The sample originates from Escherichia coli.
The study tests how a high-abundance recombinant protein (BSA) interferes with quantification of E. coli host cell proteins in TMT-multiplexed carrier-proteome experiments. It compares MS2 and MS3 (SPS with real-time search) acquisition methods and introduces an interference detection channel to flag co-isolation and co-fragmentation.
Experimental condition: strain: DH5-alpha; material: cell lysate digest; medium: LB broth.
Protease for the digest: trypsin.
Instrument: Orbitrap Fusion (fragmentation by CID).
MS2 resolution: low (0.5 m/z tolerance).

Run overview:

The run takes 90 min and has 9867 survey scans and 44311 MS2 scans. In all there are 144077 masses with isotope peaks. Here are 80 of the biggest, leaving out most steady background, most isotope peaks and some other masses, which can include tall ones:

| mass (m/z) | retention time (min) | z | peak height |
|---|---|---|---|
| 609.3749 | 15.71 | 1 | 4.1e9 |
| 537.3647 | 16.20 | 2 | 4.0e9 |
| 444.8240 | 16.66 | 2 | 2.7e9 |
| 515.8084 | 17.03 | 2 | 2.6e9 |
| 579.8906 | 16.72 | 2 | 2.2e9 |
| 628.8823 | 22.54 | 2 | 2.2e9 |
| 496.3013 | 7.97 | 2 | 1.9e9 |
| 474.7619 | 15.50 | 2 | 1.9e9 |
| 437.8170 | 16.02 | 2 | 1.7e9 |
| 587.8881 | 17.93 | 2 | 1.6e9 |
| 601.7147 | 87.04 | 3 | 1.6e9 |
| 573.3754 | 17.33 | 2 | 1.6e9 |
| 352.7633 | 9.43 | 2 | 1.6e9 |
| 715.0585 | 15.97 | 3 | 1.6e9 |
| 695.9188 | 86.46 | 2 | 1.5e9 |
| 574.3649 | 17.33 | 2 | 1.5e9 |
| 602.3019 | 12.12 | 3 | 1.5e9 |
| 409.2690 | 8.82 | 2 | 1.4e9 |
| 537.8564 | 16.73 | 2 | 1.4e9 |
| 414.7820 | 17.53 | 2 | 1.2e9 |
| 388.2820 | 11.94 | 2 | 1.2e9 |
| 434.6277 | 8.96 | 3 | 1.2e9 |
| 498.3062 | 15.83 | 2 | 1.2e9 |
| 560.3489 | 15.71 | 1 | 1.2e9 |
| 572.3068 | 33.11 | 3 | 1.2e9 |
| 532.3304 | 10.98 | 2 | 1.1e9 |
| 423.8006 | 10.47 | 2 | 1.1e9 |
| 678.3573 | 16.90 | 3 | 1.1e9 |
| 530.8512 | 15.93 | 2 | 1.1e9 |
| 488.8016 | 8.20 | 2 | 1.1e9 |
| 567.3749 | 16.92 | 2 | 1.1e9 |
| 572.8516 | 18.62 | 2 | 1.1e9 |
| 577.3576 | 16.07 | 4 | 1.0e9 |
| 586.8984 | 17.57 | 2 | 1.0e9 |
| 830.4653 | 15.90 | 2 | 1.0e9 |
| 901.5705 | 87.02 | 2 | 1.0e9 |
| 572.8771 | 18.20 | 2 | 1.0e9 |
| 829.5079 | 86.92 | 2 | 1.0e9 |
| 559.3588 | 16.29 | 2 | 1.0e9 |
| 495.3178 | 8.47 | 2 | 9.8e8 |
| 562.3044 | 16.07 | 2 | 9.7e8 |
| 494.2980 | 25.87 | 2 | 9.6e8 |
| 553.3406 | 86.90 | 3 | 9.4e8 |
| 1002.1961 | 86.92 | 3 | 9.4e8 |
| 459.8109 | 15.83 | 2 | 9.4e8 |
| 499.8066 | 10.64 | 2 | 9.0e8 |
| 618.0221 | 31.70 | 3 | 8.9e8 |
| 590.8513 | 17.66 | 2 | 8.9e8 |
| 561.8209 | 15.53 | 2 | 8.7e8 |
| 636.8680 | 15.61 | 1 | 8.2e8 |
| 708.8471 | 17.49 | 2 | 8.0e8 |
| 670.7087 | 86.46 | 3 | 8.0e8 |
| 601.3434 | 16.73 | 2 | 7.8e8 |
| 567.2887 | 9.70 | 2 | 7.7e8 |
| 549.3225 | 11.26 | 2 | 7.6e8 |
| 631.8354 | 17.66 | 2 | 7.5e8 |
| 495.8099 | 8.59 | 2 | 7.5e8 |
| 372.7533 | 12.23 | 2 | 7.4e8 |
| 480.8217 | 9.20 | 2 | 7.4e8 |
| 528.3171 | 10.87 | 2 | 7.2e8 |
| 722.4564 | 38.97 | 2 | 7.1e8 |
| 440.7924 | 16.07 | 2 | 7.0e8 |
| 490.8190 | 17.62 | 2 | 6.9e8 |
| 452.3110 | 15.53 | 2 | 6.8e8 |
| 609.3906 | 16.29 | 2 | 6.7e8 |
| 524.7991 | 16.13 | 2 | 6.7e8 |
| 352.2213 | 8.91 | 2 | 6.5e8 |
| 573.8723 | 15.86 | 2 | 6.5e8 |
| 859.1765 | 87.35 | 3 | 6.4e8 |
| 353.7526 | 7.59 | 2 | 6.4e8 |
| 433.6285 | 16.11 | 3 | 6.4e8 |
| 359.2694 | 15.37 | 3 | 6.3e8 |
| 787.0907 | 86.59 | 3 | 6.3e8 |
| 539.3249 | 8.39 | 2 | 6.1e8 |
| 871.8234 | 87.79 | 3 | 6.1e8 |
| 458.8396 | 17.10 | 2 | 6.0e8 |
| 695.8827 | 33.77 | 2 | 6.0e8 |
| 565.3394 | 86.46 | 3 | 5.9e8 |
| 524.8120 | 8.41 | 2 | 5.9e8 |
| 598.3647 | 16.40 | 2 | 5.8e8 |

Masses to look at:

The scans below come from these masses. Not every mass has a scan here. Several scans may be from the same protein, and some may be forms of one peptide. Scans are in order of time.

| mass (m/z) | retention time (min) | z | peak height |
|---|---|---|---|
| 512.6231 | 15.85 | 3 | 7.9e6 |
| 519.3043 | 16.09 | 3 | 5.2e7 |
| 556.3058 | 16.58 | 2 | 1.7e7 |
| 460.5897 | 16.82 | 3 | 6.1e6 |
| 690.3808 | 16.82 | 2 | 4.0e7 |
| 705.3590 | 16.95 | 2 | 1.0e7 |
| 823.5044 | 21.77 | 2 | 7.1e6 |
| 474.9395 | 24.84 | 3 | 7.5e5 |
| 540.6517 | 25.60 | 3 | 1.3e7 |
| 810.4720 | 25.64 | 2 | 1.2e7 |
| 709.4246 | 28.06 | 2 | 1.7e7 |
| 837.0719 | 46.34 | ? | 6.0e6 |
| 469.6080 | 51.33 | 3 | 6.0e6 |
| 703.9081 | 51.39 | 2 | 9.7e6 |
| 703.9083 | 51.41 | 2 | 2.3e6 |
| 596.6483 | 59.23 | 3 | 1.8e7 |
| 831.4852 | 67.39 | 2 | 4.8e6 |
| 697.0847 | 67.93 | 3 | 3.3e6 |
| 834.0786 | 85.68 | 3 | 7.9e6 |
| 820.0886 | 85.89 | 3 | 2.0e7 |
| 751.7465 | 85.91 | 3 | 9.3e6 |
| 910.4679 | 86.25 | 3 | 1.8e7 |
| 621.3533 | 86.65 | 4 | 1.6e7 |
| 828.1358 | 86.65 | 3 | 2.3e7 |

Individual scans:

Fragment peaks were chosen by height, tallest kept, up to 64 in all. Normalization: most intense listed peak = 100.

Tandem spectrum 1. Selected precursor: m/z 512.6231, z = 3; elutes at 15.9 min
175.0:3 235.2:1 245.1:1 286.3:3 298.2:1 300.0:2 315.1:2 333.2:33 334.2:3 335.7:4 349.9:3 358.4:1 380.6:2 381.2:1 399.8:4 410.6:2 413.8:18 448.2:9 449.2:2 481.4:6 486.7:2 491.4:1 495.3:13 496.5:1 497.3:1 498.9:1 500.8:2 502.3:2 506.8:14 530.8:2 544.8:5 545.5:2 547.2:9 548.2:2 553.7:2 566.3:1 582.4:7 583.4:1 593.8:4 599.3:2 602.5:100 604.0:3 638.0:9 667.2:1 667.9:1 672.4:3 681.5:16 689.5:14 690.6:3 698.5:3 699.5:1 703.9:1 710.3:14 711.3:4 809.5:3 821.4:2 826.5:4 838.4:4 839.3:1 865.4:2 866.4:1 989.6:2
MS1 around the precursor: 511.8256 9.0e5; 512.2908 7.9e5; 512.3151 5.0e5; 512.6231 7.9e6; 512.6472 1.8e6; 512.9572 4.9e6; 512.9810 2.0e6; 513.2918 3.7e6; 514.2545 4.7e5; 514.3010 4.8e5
Proposed sequence: [TMT6plex]-RGGVVQYVDASR
Reliability: 99%
Also possible: none close
Source protein: DNA-directed RNA polymerase subunit beta (rpoB, P0A8V4)
Fragment ions:
175.0 → y1
333.2 → y3
448.2 → y4
710.3 → y6
838.4 → y7
698.5 → b5
349.9 → b5^2
826.5 → b6
413.8 → b6^2
495.3 → b7^2
544.8 → b8^2
602.5 → b9^2
638.0 → b10^2
681.5 → b11^2
315.1 → y3-18
410.6 → y7-18^2
582.4 → b4-17
809.5 → b6-17
672.4 → b11-18^2
547.2 → y5 or y10^2
506.8 → precursor-18^3
449.2 → y4 iso1
583.4 → b4-17 iso1
699.5 → b5 iso1
711.3 → y6 iso1
839.3 → y7 iso1

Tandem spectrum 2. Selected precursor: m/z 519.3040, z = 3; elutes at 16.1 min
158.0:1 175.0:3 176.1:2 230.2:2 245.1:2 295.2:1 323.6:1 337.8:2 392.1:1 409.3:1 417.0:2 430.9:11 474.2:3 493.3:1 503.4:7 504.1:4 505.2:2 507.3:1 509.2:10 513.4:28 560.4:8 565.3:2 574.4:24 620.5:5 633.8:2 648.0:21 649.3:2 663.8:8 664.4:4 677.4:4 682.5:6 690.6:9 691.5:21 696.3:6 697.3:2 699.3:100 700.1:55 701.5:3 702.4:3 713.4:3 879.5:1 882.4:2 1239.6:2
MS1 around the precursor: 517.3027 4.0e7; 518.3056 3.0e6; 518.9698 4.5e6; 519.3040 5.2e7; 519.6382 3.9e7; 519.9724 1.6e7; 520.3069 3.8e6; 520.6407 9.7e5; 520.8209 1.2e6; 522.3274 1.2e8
Proposed sequence: [TMT6plex]-SK[TMT6plex]GESSLFSR
Reliability: 99%
Also possible: none close
Source protein: DNA-directed RNA polymerase subunit beta (rpoB, P0A8V4)
Fragment ions:
175.0 → y1
696.3 → y6
882.4 → y8
1239.6 → y9
620.5 → y9^2
337.8 → b2^2
430.9 → b4^2
474.2 → b5^2
574.4 → b7^2
648.0 → b8^2
691.5 → b9^2
713.4 → b3-18
565.3 → b7-18^2
682.5 → b9-18^2
509.2 → b6-17^2 or b6-18^2
513.4 → precursor-18^3
697.3 → y6 iso1

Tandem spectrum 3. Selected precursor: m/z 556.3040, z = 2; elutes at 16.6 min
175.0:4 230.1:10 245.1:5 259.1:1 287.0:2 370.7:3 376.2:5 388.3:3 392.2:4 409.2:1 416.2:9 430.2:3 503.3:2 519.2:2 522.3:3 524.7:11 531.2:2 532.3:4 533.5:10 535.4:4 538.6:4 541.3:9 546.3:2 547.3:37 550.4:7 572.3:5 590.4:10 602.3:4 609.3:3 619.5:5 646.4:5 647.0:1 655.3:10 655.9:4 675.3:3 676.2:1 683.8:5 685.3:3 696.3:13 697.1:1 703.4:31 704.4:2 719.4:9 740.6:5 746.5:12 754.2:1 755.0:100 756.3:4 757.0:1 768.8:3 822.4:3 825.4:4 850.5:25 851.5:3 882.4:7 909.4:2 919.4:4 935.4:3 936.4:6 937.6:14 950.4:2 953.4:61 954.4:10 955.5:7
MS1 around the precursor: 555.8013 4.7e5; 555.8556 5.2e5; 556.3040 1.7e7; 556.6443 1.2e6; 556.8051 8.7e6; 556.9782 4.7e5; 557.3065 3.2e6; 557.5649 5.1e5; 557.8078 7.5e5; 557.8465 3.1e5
Proposed sequence: [TMT6plex]-GESSLFSR
Reliability: 99%
Also possible: none close
Source protein: DNA-directed RNA polymerase subunit beta (rpoB, P0A8V4)
Fragment ions:
175.0 → y1
409.2 → y3
522.3 → y4
609.3 → y5
696.3 → y6
825.4 → y7
416.2 → b2
503.3 → b3
590.4 → b4
703.4 → b5
850.5 → b6
937.6 → b7
245.1 → y2-17
392.2 → y3-17
572.3 → b4-18
685.3 → b5-18
919.4 → b7-18
388.3 → a2
822.4 → a6
547.3 → precursor-18^2
697.1 → y6 iso1
704.4 → b5 iso1
851.5 → b6 iso1

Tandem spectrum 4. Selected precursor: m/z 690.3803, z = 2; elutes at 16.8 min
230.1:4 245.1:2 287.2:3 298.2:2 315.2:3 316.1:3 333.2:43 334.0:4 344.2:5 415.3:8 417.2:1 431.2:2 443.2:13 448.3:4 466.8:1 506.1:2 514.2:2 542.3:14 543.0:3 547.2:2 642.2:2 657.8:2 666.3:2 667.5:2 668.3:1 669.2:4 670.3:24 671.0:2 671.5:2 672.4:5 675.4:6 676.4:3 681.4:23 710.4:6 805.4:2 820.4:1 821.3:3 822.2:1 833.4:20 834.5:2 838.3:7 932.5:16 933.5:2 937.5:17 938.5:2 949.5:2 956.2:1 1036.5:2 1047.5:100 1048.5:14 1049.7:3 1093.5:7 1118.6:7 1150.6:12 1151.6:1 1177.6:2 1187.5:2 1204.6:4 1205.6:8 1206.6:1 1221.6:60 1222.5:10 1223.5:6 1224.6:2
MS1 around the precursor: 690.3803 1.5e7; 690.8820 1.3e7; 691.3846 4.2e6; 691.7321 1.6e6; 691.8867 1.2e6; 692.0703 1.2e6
Compared with scan 1, the neutral mass is about 156.10 Da lighter. Recurring here: that scan's y3, y4, y6 and y7. Moved by the same mass: scan 1's b5 to 542.3 (b4 here), b6 to 670.3 (b5 here).
Proposed sequence: [TMT6plex]-GGVVQYVDASR
Reliability: 99%
Also possible: none close
Source protein: DNA-directed RNA polymerase subunit beta (rpoB, P0A8V4)
Fragment ions:
333.2 → y3
448.3 → y4
710.4 → y6
838.3 → y7
937.5 → y8
1036.5 → y9
1093.5 → y10
287.2 → b1
344.2 → b2
443.2 → b3
542.3 → b4
670.3 → b5
833.4 → b6
932.5 → b7
1047.5 → b8
1118.6 → b9
1205.6 → b10
315.2 → y3-18
431.2 → y4-17
820.4 → y7-18
821.3 → y7-17
1187.5 → b10-18
415.3 → a3
805.4 → a6
681.4 → precursor-18^2
822.2 → y7-17 iso1
834.5 → b6 iso1
933.5 → b7 iso1
938.5 → y8 iso1
1048.5 → b8 iso1
1206.6 → b10 iso1

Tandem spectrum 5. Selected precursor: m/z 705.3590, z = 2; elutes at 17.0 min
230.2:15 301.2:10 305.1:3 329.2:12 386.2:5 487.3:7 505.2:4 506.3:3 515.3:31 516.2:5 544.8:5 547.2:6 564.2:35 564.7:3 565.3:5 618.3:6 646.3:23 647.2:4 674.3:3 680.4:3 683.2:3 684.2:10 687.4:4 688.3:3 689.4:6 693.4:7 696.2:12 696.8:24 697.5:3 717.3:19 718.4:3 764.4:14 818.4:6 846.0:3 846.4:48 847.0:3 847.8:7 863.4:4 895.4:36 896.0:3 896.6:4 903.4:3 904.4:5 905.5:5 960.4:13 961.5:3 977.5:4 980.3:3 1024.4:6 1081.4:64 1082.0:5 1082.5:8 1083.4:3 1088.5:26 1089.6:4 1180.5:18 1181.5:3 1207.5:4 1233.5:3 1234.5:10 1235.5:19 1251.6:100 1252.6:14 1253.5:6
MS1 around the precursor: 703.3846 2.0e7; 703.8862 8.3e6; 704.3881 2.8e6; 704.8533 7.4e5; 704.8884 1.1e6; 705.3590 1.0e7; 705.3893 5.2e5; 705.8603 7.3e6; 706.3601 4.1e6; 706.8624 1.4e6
Proposed sequence: [TMT6plex]-VGEMAENQFR
Reliability: 99%
Also possible: none close
Source protein: DNA-directed RNA polymerase subunit beta (rpoB, P0A8V4)
Fragment ions:
564.2 → y4
693.4 → y5
764.4 → y6
895.4 → y7
1024.4 → y8
1081.4 → y9
329.2 → b1
386.2 → b2
515.3 → b3
646.3 → b4
717.3 → b5
846.4 → b6
960.4 → b7
1088.5 → b8
1235.5 → b9
305.1 → y2-17
547.2 → y4-17
301.2 → a1
487.3 → a3
618.3 → a4
818.4 → a6
1207.5 → a9
696.2 → precursor-18^2
516.2 → b3 iso1
647.2 → b4 iso1
718.4 → b5 iso1
961.5 → b7 iso1
1089.6 → b8 iso1

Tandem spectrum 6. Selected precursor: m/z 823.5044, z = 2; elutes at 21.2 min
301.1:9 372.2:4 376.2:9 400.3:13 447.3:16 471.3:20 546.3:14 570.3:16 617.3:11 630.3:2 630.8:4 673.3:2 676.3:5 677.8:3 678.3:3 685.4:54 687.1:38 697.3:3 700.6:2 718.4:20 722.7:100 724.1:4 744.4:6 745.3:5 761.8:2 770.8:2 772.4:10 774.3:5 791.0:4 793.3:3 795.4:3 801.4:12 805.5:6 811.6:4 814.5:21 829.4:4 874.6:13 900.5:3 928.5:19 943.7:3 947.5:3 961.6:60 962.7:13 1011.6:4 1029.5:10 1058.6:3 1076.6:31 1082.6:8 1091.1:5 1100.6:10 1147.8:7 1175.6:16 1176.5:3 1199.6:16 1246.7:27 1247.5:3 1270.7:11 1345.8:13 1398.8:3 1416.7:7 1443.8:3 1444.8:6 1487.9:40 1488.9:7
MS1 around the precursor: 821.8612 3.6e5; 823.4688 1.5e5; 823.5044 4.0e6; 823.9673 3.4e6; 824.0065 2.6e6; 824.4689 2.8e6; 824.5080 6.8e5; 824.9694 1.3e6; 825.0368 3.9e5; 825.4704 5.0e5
Proposed sequence: [TMT6plex]-AVAVDSGVTAVAK[TMT6plex]
Reliability: 99%
Also possible: none close
Source protein: DNA-directed RNA polymerase subunit beta (rpoB, P0A8V4)
Fragment ions:
376.2 → y1
447.3 → y2
546.3 → y3
617.3 → y4
718.4 → y5
874.6 → y7
961.6 → y8
1076.6 → y9
1175.6 → y10
1246.7 → y11
1345.8 → y12
673.3 → y12^2
301.1 → b1
400.3 → b2
471.3 → b3
570.3 → b4
685.4 → b5
772.4 → b6
829.4 → b7
928.5 → b8
1029.5 → b9
1100.6 → b10
1199.6 → b11
1270.7 → b12
1058.6 → y9-18
811.6 → b7-18
1011.6 → b9-18
1082.6 → b10-18
372.2 → a2
744.4 → a6
801.4 → a7
900.5 → a8
814.5 → precursor-18^2
962.7 → y8 iso1
1176.5 → y10 iso1
1247.5 → y11 iso1

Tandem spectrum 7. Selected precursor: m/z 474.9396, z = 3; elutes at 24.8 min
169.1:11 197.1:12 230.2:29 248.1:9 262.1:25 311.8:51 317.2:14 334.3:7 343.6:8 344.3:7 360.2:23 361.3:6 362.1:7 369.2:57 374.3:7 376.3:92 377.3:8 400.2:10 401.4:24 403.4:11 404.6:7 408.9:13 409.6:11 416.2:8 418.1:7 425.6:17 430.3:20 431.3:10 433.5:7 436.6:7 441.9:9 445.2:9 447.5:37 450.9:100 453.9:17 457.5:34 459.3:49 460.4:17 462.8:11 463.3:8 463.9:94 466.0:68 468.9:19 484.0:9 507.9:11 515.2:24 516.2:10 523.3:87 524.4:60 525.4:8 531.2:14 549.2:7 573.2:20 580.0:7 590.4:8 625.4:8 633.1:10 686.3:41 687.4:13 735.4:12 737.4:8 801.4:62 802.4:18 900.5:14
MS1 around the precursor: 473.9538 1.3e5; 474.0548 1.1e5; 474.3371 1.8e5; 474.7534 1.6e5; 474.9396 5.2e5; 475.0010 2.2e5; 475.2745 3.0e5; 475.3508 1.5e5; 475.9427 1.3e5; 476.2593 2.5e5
Proposed sequence: [TMT6plex]-DDIIDVM[Oxidation]K[TMT6plex]
Reliability: 99%
Also possible: none close
Source protein: DNA-directed RNA polymerase subunit beta (rpoB, P0A8V4)
Fragment ions:
376.3 → y1
523.3 → y2
311.8 → y3^2
737.4 → y4
369.2 → y4^2
425.6 → y5^2
573.2 → b3
686.3 → b4
343.6 → b4^2
801.4 → b5
401.4 → b5^2
900.5 → b6
450.9 → b6^2
441.9 → b6-18^2
515.2 → b7-18^2
317.2 → a1
468.9 → precursor-18^3
377.3 → y1 iso1
687.4 → b4 iso1
802.4 → b5 iso1

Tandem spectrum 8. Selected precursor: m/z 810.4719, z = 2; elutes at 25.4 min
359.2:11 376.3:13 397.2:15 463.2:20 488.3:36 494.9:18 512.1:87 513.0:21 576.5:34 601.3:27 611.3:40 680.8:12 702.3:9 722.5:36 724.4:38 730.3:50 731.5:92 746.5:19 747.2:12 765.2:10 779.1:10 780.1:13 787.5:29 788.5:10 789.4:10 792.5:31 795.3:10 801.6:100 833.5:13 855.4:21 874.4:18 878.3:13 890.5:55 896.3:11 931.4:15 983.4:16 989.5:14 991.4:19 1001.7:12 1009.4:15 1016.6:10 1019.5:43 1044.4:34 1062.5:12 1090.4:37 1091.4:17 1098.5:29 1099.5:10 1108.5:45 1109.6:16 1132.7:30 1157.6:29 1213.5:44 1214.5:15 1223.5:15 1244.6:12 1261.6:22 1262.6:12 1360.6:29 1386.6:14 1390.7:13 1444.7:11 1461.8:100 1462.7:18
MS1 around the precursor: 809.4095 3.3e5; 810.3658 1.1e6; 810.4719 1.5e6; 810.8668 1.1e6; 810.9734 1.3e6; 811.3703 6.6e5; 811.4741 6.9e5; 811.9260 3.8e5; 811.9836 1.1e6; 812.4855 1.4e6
Proposed sequence: [TMT6plex]-EEIEGSGILSK[TMT6plex]
Reliability: 99%
Also possible: none close
Source protein: DNA-directed RNA polymerase subunit beta (rpoB, P0A8V4)
Fragment ions:
376.3 → y1
463.2 → y2
576.5 → y3
746.5 → y5
833.5 → y6
890.5 → y7
1019.5 → y8
1132.7 → y9
1261.6 → y10
359.2 → b1
488.3 → b2
601.3 → b3
730.3 → b4
787.5 → b5
874.4 → b6
931.4 → b7
1044.4 → b8
1157.6 → b9
1244.6 → b10
702.3 → a4
801.6 → precursor-18^2
788.5 → b5 iso1
1262.6 → y10 iso1

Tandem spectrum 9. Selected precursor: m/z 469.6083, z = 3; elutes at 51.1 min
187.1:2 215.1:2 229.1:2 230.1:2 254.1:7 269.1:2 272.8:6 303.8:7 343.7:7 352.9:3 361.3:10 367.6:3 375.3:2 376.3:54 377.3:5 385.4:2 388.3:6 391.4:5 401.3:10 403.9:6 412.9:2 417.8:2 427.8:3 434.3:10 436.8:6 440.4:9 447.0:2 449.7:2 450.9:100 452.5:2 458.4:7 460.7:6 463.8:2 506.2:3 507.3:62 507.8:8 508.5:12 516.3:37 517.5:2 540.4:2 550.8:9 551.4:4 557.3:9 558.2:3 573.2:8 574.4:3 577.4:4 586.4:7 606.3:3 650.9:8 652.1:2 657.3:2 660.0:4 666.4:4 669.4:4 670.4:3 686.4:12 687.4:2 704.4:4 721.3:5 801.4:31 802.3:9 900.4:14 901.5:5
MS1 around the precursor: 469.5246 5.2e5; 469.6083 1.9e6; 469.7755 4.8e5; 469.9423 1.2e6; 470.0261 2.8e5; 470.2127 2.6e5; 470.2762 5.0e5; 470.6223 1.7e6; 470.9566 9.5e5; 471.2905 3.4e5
Relative to scan 7, this peptide measures about 15.99 Da lighter. Recurring here: that scan's b3, b4, b4^2, b5, b5^2, b6, b6^2 and y1. Moved by the same mass, divided by the ion's charge: that scan's y2 to 507.3, y4 to 721.3, y4^2 to 361.3, y5^2 to 417.8.
Proposed sequence: [TMT6plex]-DDIIDVMK[TMT6plex]
Reliability: 99%
Also possible: none close
Source protein: DNA-directed RNA polymerase subunit beta (rpoB, P0A8V4)
Fragment ions:
376.3 → y1
507.3 → y2
254.1 → y2^2
606.3 → y3
721.3 → y4
361.3 → y4^2
417.8 → y5^2
573.2 → b3
686.4 → b4
343.7 → b4^2
801.4 → b5
401.3 → b5^2
900.4 → b6
450.9 → b6^2
516.3 → b7^2
704.4 → y4-17
377.3 → y1 iso1
574.4 → b3 iso1
687.4 → b4 iso1
802.3 → b5 iso1
901.5 → b6 iso1

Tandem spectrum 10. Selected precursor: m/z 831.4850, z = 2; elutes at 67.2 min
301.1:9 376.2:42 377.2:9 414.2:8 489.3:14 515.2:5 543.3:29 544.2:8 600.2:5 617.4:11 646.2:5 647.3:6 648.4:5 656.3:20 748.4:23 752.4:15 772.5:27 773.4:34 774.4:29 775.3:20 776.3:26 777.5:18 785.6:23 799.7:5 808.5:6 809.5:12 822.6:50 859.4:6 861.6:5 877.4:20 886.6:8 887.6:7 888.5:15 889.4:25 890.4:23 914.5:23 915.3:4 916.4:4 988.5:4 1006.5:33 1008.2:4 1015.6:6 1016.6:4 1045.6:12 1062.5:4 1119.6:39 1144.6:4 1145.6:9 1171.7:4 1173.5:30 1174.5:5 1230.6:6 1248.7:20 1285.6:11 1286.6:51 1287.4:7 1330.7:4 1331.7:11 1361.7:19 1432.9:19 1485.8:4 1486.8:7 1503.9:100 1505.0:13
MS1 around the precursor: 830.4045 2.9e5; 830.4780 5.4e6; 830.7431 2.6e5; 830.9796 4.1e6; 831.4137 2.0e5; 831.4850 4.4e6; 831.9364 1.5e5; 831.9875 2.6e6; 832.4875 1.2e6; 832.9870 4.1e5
Proposed sequence: [TMT6plex]-ALEIEEMQLK[TMT6plex]
Reliability: 99%
Also possible: none close
Source protein: DNA-directed RNA polymerase subunit beta (rpoB, P0A8V4)
Fragment ions:
376.2 → y1
489.3 → y2
617.4 → y3
748.4 → y4
877.4 → y5
1006.5 → y6
1119.6 → y7
1248.7 → y8
1361.7 → y9
301.1 → b1
414.2 → b2
543.3 → b3
656.3 → b4
785.6 → b5
914.5 → b6
1045.6 → b7
1173.5 → b8
1286.6 → b9
859.4 → y5-18
988.5 → y6-18
1230.6 → y8-18
515.2 → a3
1145.6 → a8
822.6 → precursor-18^2
377.2 → y1 iso1
544.2 → b3 iso1
1174.5 → b8 iso1
1287.4 → b9 iso1

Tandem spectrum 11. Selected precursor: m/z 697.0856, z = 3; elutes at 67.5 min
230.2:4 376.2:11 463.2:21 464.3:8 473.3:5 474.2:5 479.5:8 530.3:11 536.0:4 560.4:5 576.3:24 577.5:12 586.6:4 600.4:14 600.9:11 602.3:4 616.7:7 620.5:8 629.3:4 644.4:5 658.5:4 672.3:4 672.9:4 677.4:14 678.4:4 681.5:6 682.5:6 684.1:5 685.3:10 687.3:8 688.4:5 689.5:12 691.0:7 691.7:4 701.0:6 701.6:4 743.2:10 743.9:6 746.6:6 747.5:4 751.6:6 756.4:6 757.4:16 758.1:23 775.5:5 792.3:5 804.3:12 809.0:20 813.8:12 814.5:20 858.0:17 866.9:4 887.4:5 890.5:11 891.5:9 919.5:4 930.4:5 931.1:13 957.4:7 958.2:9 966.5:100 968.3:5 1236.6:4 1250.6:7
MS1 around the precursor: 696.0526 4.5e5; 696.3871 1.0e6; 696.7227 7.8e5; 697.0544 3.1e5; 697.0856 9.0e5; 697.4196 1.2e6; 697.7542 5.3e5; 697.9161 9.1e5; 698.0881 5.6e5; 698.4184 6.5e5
Compared with scan 8, the neutral mass is about 469.31 Da heavier. The peaks in common include that scan's y1, y2, y3, y5 and y7. Moved by the same mass: that scan's b2 to 957.4 (b6 here).
Proposed sequence: [TMT6plex]-SLLREEIEGSGILSK[TMT6plex]
Reliability: 99%
Also possible: none close
Source protein: DNA-directed RNA polymerase subunit beta (rpoB, P0A8V4)
Fragment ions:
376.2 → y1
463.2 → y2
576.3 → y3
689.5 → y4
746.6 → y5
890.5 → y7
957.4 → b6
479.5 → b6^2
536.0 → b7^2
600.4 → b8^2
701.0 → b11^2
757.4 → b12^2
813.8 → b13^2
687.3 → y11-17^2 or y11-18^2
464.3 → y2 iso1
577.5 → y3 iso1
747.5 → y5 iso1

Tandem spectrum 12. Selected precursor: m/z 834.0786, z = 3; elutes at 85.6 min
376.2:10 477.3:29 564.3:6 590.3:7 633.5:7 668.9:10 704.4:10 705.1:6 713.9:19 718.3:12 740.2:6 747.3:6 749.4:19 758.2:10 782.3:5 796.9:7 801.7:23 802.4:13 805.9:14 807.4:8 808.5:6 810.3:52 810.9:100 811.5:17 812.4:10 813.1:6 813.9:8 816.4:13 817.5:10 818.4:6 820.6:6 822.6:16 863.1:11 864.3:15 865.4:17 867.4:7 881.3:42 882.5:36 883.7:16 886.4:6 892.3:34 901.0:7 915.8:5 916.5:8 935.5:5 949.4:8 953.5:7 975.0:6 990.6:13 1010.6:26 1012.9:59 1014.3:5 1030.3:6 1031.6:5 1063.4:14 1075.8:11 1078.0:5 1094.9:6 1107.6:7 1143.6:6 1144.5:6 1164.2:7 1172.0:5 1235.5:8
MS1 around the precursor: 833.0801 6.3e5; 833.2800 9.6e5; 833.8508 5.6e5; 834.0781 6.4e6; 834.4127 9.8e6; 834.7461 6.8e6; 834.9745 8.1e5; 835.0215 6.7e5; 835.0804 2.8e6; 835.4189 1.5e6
Proposed sequence: VNEDEMYPGEAGIDIYNLTK[TMT6plex]
Reliability: 99%
Also possible: none close
Source protein: DNA-directed RNA polymerase subunit beta (rpoB, P0A8V4)
Fragment ions:
376.2 → y1
477.3 → y2
590.3 → y3
704.4 → y4
633.5 → y9^2
668.9 → y10^2
810.9 → y13^2
892.3 → y14^2
718.3 → b6
881.3 → b7
1235.5 → b11
1012.9 → b18^2
1063.4 → b19^2
864.3 → b7-17

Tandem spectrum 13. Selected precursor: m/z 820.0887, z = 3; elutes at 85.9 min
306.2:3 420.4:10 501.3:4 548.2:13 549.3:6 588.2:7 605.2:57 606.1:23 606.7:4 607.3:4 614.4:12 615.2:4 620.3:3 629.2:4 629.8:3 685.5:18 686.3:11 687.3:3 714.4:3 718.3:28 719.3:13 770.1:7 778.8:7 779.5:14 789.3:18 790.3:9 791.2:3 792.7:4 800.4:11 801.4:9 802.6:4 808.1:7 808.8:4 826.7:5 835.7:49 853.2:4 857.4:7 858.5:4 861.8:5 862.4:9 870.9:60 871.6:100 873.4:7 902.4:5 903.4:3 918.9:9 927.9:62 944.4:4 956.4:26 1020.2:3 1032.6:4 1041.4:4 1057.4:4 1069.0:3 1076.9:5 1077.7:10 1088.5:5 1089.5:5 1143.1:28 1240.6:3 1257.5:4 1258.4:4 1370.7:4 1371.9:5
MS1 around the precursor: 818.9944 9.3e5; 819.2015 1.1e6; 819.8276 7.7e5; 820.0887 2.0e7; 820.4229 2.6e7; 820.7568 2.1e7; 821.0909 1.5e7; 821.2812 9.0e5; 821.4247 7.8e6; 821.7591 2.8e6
Proposed sequence: [TMT6plex]-GDVLADGPSTDLGELALGQNMR
Reliability: 99%
Also possible: none close
Source protein: DNA-directed RNA polymerase subunit beta (rpoB, P0A8V4)
Fragment ions:
306.2 → y2
420.4 → y3
548.2 → y4
605.2 → y5
718.3 → y6
789.3 → y7
902.4 → y8
1088.5 → y10
501.3 → b3
614.4 → b4
685.5 → b5
800.4 → b6
857.4 → b7
1041.4 → b9
1257.5 → b11
1370.7 → b12
714.4 → b13^2
835.7 → b15^2
870.9 → b16^2
927.9 → b17^2
956.4 → b18^2
588.2 → y5-17
620.3 → b11-18^2
862.4 → b16-18^2 or b16-17^2
549.3 → y4 iso1
606.1 → y5 iso1
615.2 → b4 iso1
719.3 → y6 iso1
790.3 → y7 iso1
858.5 → b7 iso1
903.4 → y8 iso1
1258.4 → b11 iso1

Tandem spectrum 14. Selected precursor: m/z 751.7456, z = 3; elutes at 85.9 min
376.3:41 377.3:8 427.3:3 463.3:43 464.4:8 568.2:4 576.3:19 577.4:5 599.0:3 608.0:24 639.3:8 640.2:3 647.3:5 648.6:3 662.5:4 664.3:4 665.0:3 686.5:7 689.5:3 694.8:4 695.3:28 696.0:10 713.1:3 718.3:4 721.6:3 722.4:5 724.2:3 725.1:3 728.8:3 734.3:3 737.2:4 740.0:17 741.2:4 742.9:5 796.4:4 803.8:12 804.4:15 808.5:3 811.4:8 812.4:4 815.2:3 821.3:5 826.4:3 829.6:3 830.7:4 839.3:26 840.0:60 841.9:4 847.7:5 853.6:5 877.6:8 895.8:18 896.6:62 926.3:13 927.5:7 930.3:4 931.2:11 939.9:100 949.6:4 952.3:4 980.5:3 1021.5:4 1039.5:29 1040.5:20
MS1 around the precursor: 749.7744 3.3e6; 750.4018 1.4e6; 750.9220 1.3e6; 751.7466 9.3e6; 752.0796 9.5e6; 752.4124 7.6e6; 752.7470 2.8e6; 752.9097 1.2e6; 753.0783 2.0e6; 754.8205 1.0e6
Proposed sequence: LGPEEITADIPNVGEAALSK[TMT6plex]
Reliability: 99%
Also possible: none close
Source protein: DNA-directed RNA polymerase subunit beta (rpoB, P0A8V4)
Fragment ions:
376.3 → y1
463.3 → y2
576.3 → y3
647.3 → y4
608.0 → y10^2
639.3 → b6
811.4 → b8
926.3 → b9
1039.5 → b10
804.4 → b16^2
839.3 → b17^2
895.8 → b18^2
939.9 → b19^2
377.3 → y1 iso1
464.4 → y2 iso1
577.4 → y3 iso1
640.2 → b6 iso1
812.4 → b8 iso1
927.5 → b9 iso1
1040.5 → b10 iso1

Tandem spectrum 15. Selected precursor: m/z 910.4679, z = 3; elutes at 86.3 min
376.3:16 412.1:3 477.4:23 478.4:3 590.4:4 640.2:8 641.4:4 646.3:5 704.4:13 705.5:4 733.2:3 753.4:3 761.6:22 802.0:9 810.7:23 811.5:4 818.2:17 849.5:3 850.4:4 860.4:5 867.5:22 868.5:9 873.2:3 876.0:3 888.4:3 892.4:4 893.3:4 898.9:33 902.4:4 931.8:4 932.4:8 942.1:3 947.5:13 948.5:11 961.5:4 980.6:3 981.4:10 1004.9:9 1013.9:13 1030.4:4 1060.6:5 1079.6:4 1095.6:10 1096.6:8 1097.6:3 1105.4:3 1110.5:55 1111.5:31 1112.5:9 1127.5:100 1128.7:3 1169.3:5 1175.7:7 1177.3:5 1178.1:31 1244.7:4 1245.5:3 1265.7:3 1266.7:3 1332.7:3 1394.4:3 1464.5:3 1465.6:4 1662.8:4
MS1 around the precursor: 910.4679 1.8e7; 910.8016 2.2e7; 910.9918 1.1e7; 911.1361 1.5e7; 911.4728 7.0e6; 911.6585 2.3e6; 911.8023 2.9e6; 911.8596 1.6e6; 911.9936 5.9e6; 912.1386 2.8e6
Against scan 12, this peptide measures about 229.17 Da heavier. Recurring here: scan 12's y1, y2, y3, y4 and y13^2. Moved by the same mass, divided by the ion's charge: that scan's b6 to 947.5, b7 to 1110.5, b11 to 1464.5, b18^2 to 1127.5.
Proposed sequence: [TMT6plex]-VNEDEMYPGEAGIDIYNLTK[TMT6plex]
Reliability: 99%
Also possible: none close
Source protein: DNA-directed RNA polymerase subunit beta (rpoB, P0A8V4)
Fragment ions:
376.3 → y1
477.4 → y2
590.4 → y3
704.4 → y4
867.5 → y5
980.6 → y6
1095.6 → y7
1265.7 → y9
810.7 → y13^2
1079.6 → y17^2
947.5 → b6
1110.5 → b7
1464.5 → b11
761.6 → b12^2
818.2 → b13^2
931.8 → b15^2
1013.9 → b16^2
1127.5 → b18^2
849.5 → y5-18
850.4 → y5-17
1004.9 → b16-18^2 or b16-17^2
478.4 → y2 iso1
705.5 → y4 iso1
868.5 → y5 iso1
1096.6 → y7 iso1
1111.5 → b7 iso1
1266.7 → y9 iso1

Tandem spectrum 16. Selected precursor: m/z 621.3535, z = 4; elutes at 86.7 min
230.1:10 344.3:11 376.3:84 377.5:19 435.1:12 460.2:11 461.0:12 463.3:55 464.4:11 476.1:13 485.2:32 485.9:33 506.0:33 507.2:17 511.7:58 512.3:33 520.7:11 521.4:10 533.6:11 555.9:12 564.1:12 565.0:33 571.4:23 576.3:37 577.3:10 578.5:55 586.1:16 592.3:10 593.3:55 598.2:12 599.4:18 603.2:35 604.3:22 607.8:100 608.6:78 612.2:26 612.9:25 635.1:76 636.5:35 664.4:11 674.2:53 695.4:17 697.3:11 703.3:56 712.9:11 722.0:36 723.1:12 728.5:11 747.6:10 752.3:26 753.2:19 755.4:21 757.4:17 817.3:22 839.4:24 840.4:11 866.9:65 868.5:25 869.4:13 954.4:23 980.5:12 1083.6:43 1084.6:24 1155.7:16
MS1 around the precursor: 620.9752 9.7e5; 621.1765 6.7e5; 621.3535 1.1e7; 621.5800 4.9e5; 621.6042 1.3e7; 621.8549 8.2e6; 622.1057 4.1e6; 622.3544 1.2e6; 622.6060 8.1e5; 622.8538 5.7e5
Relative to scan 14, the neutral mass is about 229.17 Da heavier. Recurring here: scan 14's y1, y2, y3 and y10^2. Shifted by that mass: that scan's b6 to 868.5, b9 to 1155.7.
Proposed sequence: [TMT6plex]-LGPEEITADIPNVGEAALSK[TMT6plex]
Reliability: 90%
Also possible: none close
Source protein: DNA-directed RNA polymerase subunit beta (rpoB, P0A8V4)
Fragment ions:
376.3 → y1
463.3 → y2
576.3 → y3
607.8 → y10^2
664.4 → y11^2
722.0 → y12^2
757.4 → y13^2
755.4 → b5
868.5 → b6
1155.7 → b9
635.1 → b10^2
954.4 → b17^2
377.5 → y1 iso1
464.4 → y2 iso1
577.3 → y3 iso1
869.4 → b6 iso1

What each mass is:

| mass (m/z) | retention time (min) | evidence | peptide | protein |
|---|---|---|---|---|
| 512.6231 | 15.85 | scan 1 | [TMT6plex]-RGGVVQYVDASR | rpoB |
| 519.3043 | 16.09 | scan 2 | [TMT6plex]-SK[TMT6plex]GESSLFSR | rpoB |
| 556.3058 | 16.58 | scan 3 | [TMT6plex]-GESSLFSR | rpoB |
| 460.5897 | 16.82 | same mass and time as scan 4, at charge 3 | [TMT6plex]-GGVVQYVDASR | rpoB |
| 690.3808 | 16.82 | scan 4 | [TMT6plex]-GGVVQYVDASR | rpoB |
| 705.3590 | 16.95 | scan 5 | [TMT6plex]-VGEMAENQFR | rpoB |
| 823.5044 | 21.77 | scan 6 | [TMT6plex]-AVAVDSGVTAVAK[TMT6plex] | rpoB |
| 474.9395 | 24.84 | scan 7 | [TMT6plex]-DDIIDVM[Oxidation]K[TMT6plex] | rpoB |
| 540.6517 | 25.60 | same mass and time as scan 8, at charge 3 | [TMT6plex]-EEIEGSGILSK[TMT6plex] | rpoB |
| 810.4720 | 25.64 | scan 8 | [TMT6plex]-EEIEGSGILSK[TMT6plex] | rpoB |
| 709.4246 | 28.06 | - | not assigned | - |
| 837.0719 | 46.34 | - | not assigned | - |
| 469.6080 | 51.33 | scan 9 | [TMT6plex]-DDIIDVMK[TMT6plex] | rpoB |
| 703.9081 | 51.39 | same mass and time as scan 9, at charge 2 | [TMT6plex]-DDIIDVMK[TMT6plex] | rpoB |
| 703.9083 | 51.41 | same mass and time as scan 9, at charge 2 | [TMT6plex]-DDIIDVMK[TMT6plex] | rpoB |
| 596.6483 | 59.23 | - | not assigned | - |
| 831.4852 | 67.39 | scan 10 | [TMT6plex]-ALEIEEMQLK[TMT6plex] | rpoB |
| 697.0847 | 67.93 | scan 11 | [TMT6plex]-SLLREEIEGSGILSK[TMT6plex] | rpoB |
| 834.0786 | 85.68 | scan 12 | VNEDEMYPGEAGIDIYNLTK[TMT6plex] | rpoB |
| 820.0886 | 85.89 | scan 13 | [TMT6plex]-GDVLADGPSTDLGELALGQNMR | rpoB |
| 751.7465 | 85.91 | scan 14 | LGPEEITADIPNVGEAALSK[TMT6plex] | rpoB |
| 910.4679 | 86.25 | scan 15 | [TMT6plex]-VNEDEMYPGEAGIDIYNLTK[TMT6plex] | rpoB |
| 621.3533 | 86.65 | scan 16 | [TMT6plex]-LGPEEITADIPNVGEAALSK[TMT6plex] | rpoB |
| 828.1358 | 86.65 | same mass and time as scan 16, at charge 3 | [TMT6plex]-LGPEEITADIPNVGEAALSK[TMT6plex] | rpoB |

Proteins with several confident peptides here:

- Scans 1, 2, 3, 4, 5, 6, 7, 8, 9, 10, 11, 12, 13, 14, 15 and 16: 13 peptides of DNA-directed RNA polymerase subunit beta (rpoB, P0A8V4). These scans cover residues 408-430, 456-465, 638-647, 707-731, 736-755, 780-801, 845-864 and 945-954 of its 1342 residues.